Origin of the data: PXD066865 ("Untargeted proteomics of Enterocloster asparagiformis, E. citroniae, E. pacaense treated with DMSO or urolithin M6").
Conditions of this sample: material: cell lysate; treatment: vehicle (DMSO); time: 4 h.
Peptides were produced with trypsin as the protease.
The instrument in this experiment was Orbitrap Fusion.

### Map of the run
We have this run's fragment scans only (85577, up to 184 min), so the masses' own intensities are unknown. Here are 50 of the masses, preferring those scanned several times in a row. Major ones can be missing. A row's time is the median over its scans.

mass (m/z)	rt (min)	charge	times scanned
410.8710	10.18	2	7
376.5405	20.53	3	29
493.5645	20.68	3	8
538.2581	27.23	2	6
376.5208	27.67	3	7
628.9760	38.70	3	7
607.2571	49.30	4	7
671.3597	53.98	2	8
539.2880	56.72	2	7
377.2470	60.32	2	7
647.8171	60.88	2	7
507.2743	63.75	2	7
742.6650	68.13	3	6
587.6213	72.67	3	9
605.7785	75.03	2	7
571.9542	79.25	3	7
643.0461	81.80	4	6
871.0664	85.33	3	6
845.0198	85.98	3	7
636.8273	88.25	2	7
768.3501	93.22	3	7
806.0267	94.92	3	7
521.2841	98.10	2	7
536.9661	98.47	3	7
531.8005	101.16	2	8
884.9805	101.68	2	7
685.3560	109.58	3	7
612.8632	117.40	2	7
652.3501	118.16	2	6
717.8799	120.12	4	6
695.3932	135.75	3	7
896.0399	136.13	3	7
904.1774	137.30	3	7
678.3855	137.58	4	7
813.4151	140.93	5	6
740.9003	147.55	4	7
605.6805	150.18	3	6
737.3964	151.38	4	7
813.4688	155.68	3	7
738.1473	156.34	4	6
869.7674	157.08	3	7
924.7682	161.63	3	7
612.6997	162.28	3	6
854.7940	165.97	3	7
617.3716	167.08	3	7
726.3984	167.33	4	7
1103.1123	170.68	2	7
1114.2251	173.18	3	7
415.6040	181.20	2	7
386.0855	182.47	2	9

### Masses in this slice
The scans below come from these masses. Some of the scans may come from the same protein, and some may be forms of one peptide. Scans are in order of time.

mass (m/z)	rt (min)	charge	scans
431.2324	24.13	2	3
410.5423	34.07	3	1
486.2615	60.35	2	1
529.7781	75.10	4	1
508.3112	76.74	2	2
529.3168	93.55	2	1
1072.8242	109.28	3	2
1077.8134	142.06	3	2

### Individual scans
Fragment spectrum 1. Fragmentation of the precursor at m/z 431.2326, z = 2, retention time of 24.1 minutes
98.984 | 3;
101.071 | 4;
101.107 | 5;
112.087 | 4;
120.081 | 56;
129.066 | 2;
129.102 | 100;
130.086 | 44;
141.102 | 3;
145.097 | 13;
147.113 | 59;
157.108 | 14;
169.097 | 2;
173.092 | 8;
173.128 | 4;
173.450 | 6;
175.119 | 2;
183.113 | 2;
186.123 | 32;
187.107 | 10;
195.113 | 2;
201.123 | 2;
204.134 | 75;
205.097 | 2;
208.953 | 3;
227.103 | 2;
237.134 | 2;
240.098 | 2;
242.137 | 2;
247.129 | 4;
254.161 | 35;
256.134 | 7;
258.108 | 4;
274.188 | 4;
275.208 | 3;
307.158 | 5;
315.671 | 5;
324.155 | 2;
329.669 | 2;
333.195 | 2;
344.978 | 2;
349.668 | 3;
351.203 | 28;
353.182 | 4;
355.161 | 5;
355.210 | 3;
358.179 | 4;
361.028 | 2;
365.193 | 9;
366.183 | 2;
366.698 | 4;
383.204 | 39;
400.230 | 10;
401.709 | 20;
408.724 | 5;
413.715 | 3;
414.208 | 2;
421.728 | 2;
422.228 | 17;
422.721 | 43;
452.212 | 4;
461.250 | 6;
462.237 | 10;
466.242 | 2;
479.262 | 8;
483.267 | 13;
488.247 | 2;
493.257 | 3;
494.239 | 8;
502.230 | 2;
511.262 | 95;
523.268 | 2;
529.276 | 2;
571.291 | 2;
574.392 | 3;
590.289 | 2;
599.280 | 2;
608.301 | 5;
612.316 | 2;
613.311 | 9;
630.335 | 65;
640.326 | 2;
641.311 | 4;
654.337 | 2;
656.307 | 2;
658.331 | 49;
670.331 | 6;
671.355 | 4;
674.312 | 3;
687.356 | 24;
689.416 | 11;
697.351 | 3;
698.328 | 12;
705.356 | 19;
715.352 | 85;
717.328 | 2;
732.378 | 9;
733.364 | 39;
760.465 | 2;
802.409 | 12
Proposed sequence: RPEQFGK (high)
Source protein: ATP synthase subunit C (CLOSTASPAR_06223, C0DAC0, [Clostridium] asparagiforme)
Fragment annotation: imm. Q (101.071), imm. K (101.107), imm. R-NH3 (112.087), imm. F (120.081), y1-H2O (129.102), y1-NH3 (130.086), y1 (147.113), y2-H2O (186.123), y2-NH3 (187.107), y2 (204.134), internal FG (205.097), internal PE (227.103), b2-NH3 (237.134), internal EQ-H2O (240.098), b4-H2O^2 (247.129), b2 (254.161), b4^2 (256.134), internal EQ (258.108), b5^2 (329.669), y3-H2O (333.195), b6-NH3^2 (349.668), y3 (351.203), y6^2 (353.182), internal PEQ (355.161), a3 (355.210), b6^2 (358.179), b3-H2O (365.193), b3 (383.204), precursor-H2O^2 (422.228), precursor-NH3^2 (422.721), y4-H2O (461.250), y4-NH3 (462.237), y4 (479.262), a4 (483.267), b4-H2O (493.257), b4-NH3 (494.239), internal PEQF (502.230), b4 (511.262), y5-H2O (590.289), y5 (608.301), a5 (630.335), b5 (658.331), a6 (687.356), b6-NH3 (698.328), y6 (705.356), b6 (715.352)

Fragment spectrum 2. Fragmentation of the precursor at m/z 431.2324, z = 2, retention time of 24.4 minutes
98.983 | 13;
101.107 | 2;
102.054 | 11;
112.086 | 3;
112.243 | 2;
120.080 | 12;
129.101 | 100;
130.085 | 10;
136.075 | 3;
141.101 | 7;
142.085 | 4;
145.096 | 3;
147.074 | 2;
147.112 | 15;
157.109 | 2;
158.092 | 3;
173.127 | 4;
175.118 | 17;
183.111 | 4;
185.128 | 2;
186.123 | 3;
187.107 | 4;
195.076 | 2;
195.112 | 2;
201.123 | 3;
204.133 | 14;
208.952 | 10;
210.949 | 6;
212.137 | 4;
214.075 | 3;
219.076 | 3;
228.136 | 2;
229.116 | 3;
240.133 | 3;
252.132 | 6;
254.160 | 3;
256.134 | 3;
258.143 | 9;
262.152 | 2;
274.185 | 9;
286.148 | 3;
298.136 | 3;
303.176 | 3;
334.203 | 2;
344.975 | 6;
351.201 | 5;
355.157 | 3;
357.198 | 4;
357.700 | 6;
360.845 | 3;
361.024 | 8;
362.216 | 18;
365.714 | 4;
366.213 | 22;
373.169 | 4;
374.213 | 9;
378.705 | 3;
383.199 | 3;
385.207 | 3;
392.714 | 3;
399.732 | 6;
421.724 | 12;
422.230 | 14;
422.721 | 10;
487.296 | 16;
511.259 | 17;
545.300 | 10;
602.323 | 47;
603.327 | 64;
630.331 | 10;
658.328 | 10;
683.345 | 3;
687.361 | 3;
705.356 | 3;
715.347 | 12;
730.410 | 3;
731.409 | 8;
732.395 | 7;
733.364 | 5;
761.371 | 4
The same precursor as scan 1 and at about the same time. Recurring here: that scan's b4, b4^2, b5, b6, y1, y2, y3 and y6.
Proposed sequence: RPEQFGK (high)
Source protein: ATP synthase subunit C (CLOSTASPAR_06223, C0DAC0, [Clostridium] asparagiforme)
Fragment annotation: imm. K (101.107), imm. E (102.054), imm. R-NH3 (112.086), imm. F (120.080), y1-H2O (129.101), y1-NH3 (130.085), y1 (147.112), y2-H2O (186.123), y2-NH3 (187.107), y2 (204.133), y4^2 (240.133), b2 (254.160), b4^2 (256.134), y3 (351.201), internal PEQ (355.157), b3 (383.199), precursor-H2O^2 (422.230), precursor-NH3^2 (422.721), b4 (511.259), a5 (630.331), b5 (658.328), y6 (705.356), b6 (715.347)

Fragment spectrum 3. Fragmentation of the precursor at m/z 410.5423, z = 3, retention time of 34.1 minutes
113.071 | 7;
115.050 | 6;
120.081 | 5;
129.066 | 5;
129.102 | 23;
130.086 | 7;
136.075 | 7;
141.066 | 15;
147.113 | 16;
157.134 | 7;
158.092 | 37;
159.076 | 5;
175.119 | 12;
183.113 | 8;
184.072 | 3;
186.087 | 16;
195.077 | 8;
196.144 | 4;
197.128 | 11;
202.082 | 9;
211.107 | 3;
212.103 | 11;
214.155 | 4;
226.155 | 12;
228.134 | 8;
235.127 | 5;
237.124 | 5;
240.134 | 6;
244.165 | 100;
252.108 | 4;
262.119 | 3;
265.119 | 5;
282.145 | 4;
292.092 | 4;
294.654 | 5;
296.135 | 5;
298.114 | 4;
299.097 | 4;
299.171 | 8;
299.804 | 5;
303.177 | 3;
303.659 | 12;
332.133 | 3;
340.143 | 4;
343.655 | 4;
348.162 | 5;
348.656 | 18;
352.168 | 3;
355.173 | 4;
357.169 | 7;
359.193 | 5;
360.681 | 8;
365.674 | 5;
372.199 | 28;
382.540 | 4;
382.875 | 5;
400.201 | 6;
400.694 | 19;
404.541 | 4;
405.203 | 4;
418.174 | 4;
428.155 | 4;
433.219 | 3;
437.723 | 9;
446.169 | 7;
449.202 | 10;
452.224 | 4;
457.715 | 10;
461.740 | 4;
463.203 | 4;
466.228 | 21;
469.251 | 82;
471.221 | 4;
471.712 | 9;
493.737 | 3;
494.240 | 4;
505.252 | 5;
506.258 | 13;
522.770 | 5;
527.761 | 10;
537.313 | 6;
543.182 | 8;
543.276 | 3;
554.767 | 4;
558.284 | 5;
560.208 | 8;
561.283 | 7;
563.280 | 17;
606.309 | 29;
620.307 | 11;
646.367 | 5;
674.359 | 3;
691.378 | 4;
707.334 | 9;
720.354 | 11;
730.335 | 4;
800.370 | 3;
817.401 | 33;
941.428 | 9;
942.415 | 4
Proposed sequence: no peptide assigned
Seems to contain ions of: GGSNFDPK (2+, m/z 411.19): b2 (115.050), y1 (147.113), b3 (202.082), y2 (244.165), y3 (359.193), y4 (506.258), y5 (620.307), y6 (707.334)

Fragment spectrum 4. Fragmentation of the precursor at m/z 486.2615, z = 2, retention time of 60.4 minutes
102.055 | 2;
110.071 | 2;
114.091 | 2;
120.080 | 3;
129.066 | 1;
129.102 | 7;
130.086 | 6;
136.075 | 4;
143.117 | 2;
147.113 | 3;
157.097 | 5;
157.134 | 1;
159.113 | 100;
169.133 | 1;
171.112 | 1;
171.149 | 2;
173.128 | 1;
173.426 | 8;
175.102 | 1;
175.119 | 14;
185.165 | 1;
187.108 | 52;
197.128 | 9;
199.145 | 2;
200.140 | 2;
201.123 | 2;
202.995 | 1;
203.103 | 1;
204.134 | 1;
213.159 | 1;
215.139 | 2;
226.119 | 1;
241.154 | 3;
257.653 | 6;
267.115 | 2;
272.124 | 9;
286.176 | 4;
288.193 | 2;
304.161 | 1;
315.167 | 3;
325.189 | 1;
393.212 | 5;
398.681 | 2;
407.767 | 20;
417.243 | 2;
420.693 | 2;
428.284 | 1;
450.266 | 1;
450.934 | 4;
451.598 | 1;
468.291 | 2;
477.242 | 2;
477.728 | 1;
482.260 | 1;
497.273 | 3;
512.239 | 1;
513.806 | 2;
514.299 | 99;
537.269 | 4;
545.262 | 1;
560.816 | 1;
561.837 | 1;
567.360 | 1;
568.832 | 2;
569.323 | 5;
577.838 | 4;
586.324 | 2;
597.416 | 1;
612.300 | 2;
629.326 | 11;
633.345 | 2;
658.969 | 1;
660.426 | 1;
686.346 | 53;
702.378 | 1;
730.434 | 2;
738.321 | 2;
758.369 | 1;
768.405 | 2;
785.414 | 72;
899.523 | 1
Proposed sequence: SVVGDPIER (high)
Source protein: Fumarate hydratase (WMQ36_09890, A0ABV1D4H2, Enterocloster hominis)
Fragment annotation: imm. E (102.055), internal VG-CO (129.102), internal VG (157.097), a2 (159.113), internal VV-CO (171.149), y1 (175.119), b2 (187.108), internal VV (199.145), y4^2 (257.653), internal VGD (272.124), b3 (286.176), y2 (304.161), y5^2 (315.167), b4-H2O (325.189), y7^2 (393.212), y3 (417.243), y4-NH3 (497.273), y4 (514.299), b6-H2O (537.269), y5-NH3 (612.300), y5 (629.326), y6 (686.346), y7 (785.414)

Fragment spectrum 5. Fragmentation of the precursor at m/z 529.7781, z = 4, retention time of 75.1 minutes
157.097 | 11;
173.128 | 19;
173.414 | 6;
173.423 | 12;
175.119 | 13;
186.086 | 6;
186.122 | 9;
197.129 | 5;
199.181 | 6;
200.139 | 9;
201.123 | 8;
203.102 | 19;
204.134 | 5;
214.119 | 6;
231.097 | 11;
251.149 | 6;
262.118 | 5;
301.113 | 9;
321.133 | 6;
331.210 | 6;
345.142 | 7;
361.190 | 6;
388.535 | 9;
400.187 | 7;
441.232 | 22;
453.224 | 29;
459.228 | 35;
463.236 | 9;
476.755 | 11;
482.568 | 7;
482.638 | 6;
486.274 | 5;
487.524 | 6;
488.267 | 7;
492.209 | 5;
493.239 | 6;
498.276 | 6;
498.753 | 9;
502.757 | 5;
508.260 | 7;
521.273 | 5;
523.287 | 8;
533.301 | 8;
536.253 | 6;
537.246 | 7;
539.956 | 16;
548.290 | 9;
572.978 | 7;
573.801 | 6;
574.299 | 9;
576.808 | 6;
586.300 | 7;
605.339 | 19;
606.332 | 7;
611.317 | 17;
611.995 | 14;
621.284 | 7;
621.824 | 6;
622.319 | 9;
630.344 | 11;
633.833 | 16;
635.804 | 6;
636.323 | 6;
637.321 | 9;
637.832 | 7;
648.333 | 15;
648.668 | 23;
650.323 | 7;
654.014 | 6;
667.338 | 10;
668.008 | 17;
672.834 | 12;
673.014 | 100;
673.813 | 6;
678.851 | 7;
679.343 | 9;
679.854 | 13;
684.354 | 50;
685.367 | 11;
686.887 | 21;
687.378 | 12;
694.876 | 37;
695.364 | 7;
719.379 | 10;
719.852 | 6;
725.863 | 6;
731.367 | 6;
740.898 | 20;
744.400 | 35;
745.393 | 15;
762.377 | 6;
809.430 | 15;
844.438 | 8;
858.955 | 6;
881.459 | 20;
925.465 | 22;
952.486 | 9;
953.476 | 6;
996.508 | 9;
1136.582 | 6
Proposed sequence: VGQDVHITGGSLAHAVNEGVR (high)
Source protein: Fumarate hydratase (WMQ36_09890, A0ABV1D4H2, Enterocloster hominis)
Fragment annotation: b2 (157.097), y1 (175.119), internal GQD (301.113), y3 (331.210), b4 (400.187), y8^2 (441.232), y9^2 (476.755), y10^2 (533.301), y16^3 (539.956), y17^3 (572.978), b12-H2O^2 (573.801), y5 (574.299), y11^2 (576.808), y18^3 (611.317), y13^2 (633.833), b6 (636.323), y19^3 (654.014), y20^3 (673.014), y14^2 (684.354), y15^2 (740.898), y7 (744.400), y16^2 (809.430), y17^2 (858.955), y8 (881.459), y9 (952.486)

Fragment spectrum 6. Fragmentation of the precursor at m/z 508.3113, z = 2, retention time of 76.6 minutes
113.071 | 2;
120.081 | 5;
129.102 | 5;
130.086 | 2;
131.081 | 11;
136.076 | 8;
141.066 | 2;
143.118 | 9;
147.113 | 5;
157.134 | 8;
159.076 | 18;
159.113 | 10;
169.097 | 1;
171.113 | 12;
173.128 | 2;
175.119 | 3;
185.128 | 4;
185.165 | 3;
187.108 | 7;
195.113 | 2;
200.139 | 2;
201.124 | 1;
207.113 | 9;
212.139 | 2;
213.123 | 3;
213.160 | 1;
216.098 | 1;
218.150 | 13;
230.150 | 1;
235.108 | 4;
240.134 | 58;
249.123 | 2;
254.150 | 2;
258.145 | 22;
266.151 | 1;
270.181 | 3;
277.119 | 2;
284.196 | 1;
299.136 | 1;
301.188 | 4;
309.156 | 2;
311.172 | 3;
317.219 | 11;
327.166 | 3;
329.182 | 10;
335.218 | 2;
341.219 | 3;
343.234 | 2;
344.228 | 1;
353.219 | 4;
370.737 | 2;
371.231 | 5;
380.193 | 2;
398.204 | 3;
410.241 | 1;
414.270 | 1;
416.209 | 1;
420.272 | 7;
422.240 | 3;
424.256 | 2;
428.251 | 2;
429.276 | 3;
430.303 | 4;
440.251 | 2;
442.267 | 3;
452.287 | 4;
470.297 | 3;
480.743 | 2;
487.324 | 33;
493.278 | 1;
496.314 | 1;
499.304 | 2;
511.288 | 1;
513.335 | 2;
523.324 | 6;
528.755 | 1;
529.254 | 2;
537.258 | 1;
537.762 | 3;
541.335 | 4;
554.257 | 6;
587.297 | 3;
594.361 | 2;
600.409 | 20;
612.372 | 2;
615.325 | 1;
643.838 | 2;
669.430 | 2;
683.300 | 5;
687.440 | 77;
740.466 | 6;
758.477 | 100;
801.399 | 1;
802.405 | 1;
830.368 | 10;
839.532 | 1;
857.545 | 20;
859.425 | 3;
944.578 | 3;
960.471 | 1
Proposed sequence: ASVASIGLVAK (high)
Source protein: ATP synthase subunit C (CLOSTASPAR_06223, C0DAC0, [Clostridium] asparagiforme)
Fragment annotation: y1-H2O (129.102), y1-NH3 (130.086), a2 (131.081), b2-H2O (141.066), internal VA-CO (143.118), y1 (147.113), b2 (159.076), internal SV-CO (159.113), internal SV-H2O (169.097), internal VA (171.113), internal LV-CO (185.165), internal SV (187.108), y2-H2O (200.139), y2-NH3 (201.124), internal LV (213.160), y2 (218.150), a3 (230.150), b3-H2O (240.134), b3 (258.145), internal GLV (270.181), internal IGL (284.196), a4 (301.188), b4-H2O (311.172), y3 (317.219), b4 (329.182), y7-H2O^2 (335.218), internal GLVA (341.219), y8-H2O^2 (370.737), y8-NH3^2 (371.231), b5-H2O (398.204), b5 (416.209), y9-H2O^2 (420.272), y9^2 (429.276), y4 (430.303), y5-NH3 (470.297), y5 (487.324), precursor-H2O^2 (499.304), b6-H2O (511.288), y6 (600.409), y7-H2O (669.430), y7 (687.440), y8-H2O (740.466), y8 (758.477), y9-H2O (839.532), y9 (857.545), y10 (944.578)

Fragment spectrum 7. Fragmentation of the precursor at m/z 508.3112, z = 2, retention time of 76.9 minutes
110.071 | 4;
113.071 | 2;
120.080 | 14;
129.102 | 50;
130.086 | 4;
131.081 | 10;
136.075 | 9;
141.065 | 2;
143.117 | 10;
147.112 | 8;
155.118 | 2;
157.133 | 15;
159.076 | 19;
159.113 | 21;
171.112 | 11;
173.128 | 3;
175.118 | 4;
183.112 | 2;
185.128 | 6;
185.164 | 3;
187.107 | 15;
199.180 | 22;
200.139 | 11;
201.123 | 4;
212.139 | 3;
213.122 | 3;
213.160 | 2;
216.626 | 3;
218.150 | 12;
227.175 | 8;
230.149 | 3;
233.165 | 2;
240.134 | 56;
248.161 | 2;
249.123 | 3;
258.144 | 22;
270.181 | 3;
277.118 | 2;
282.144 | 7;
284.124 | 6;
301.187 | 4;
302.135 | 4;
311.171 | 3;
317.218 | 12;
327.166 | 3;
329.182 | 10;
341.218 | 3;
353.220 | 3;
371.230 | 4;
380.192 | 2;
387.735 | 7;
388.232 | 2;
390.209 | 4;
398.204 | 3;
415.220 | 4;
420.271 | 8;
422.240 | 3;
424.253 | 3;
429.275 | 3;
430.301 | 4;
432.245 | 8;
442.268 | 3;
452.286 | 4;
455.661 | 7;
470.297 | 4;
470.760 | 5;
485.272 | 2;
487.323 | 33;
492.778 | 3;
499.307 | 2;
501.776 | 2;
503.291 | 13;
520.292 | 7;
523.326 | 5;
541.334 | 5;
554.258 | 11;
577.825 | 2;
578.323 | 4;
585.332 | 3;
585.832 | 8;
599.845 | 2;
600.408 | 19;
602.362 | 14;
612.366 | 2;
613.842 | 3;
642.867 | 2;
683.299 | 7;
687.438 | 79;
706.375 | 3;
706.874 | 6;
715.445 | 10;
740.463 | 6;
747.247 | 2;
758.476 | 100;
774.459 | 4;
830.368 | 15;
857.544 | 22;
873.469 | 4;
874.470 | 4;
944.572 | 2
The same precursor as scan 6 and at about the same time. Recurring here: that scan's y4, y5, y6, y7, y8, y9, y9^2 and y10.
Proposed sequence: ASVASIGLVAK (high)
Source protein: ATP synthase subunit C (CLOSTASPAR_06223, C0DAC0, [Clostridium] asparagiforme)
Fragment annotation: y1-H2O (129.102), y1-NH3 (130.086), a2 (131.081), b2-H2O (141.065), internal VA-CO (143.117), y1 (147.112), b2 (159.076), internal SV-CO (159.113), internal VA (171.112), internal LV-CO (185.164), internal SV (187.107), y2-H2O (200.139), y2-NH3 (201.123), internal LV (213.160), y2 (218.150), a3 (230.149), b3-H2O (240.134), b3 (258.144), internal GLV (270.181), a4 (301.187), b4-H2O (311.171), y3 (317.218), b4 (329.182), internal GLVA (341.218), y8-NH3^2 (371.230), b5-H2O (398.204), y9-H2O^2 (420.271), y9^2 (429.275), y4 (430.301), y5-NH3 (470.297), y5 (487.323), precursor-H2O^2 (499.307), y6 (600.408), y7 (687.438), y8-H2O (740.463), y8 (758.476), y9 (857.544), y10 (944.572)

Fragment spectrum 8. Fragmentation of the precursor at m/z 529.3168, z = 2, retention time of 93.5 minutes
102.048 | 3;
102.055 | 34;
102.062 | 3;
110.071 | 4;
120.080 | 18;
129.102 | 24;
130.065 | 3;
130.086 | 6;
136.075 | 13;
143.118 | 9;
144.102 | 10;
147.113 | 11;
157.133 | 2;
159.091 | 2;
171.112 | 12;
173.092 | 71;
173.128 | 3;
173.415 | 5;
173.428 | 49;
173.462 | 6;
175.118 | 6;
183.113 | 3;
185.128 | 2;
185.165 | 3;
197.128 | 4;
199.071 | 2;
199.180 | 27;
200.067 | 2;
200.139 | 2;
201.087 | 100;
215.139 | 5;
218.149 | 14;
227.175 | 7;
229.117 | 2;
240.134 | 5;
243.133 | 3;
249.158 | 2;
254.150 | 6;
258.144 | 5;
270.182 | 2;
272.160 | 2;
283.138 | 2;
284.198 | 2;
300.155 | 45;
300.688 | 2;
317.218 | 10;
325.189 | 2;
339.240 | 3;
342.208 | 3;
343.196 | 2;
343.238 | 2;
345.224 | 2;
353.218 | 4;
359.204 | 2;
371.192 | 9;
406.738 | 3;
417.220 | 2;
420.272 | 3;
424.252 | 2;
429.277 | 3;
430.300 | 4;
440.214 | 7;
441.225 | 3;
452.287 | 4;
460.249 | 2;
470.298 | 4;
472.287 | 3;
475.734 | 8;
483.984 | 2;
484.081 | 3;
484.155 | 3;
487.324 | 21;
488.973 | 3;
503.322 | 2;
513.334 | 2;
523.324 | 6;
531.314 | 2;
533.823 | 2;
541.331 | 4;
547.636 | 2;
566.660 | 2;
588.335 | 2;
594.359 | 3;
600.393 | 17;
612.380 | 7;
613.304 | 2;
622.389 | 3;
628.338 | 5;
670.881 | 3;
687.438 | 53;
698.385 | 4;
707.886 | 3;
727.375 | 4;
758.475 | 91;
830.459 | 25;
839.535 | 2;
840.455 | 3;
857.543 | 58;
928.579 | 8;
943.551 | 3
Against scan 6, this peptide measures about 42.01 Da heavier. Shared peaks include that scan's y2, y3, y4, y5, y7, y8, y9 and y9^2. Moved by the same mass: that scan's b2 to 201.087, b3 to 300.155, b4 to 371.192.
Proposed sequence: (+42.01)-ASVASIGLVAK (fairly high)
Source protein: ATP synthase subunit C (CLOSTASPAR_06223, C0DAC0, [Clostridium] asparagiforme)
Fragment annotation: y1-H2O (129.102), y1-NH3 (130.086), internal VA-CO (143.118), y1 (147.113), internal VA (171.112), a2 (173.092), y2-H2O (200.139), b2 (201.087), y2 (218.149), internal SVA-H2O (240.134), internal SVA (258.144), internal GLV (270.182), a3 (272.160), internal IGL (284.198), b3 (300.155), y3 (317.218), a4 (343.196), b4 (371.192), y9-H2O^2 (420.272), y9^2 (429.277), y4 (430.300), b5-H2O (440.214), y5-NH3 (470.298), y5 (487.324), y7 (687.438), y8 (758.475), y9-H2O (839.535), y9 (857.543)

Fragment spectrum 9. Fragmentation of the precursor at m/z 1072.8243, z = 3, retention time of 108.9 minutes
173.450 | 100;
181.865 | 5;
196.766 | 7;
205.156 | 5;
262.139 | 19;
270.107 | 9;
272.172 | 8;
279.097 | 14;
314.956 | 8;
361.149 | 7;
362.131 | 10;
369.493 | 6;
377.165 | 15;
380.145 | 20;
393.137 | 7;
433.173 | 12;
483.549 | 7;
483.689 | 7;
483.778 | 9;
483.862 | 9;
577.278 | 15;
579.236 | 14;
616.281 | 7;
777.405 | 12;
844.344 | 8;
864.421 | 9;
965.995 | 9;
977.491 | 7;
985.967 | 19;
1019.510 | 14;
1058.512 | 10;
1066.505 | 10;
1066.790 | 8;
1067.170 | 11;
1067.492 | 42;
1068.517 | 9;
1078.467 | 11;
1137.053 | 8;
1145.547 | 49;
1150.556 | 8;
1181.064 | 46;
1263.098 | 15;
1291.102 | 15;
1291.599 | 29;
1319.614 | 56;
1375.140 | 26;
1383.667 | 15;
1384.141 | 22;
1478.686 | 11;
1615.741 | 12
Proposed sequence: unidentified

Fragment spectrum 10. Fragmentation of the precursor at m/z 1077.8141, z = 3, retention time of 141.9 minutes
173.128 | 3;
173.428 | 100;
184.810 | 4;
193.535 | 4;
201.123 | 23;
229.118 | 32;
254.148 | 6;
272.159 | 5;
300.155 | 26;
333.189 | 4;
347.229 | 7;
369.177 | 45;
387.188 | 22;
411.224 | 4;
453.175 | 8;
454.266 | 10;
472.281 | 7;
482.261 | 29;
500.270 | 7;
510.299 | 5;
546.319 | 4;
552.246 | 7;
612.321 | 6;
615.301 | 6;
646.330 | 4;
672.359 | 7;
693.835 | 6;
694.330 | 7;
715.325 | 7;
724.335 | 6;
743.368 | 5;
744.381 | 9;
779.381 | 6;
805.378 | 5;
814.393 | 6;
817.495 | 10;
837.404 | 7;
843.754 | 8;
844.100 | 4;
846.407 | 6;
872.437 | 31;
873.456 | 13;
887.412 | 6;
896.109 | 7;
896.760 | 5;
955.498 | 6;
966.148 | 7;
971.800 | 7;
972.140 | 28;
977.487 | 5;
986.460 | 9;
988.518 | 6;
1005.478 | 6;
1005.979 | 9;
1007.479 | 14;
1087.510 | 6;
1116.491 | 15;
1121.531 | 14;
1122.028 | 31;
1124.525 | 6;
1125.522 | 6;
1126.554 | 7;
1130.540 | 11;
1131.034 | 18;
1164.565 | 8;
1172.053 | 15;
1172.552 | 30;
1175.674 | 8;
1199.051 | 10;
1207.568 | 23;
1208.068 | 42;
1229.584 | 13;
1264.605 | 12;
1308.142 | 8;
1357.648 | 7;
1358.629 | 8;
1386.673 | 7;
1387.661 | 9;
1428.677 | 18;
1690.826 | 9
Proposed sequence: no reliable match

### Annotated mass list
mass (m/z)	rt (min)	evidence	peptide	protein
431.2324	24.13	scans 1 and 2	RPEQFGK	ATP synthase subunit C (C0DAC0)
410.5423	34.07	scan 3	unknown	-
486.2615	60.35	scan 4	SVVGDPIER	Fumarate hydratase (A0ABV1D4H2)
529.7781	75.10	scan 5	VGQDVHITGGSLAHAVNEGVR	Fumarate hydratase (A0ABV1D4H2)
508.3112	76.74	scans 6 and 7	ASVASIGLVAK	ATP synthase subunit C (C0DAC0)
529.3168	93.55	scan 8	(+42.01)-ASVASIGLVAK	ATP synthase subunit C (C0DAC0)
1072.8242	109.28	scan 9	unknown	-
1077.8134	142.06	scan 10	unknown	-

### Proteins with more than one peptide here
- Scans 1, 2, 6, 7 and 8: 2 peptides of ATP synthase subunit C (CLOSTASPAR_06223, C0DAC0, [Clostridium] asparagiforme). These scans cover residues 112-129 of its 160 residues.
- Scans 4 and 5: 2 peptides of Fumarate hydratase (WMQ36_09890, A0ABV1D4H2, Enterocloster hominis). These scans cover residues 78-98 and 109-117 of its 280 residues.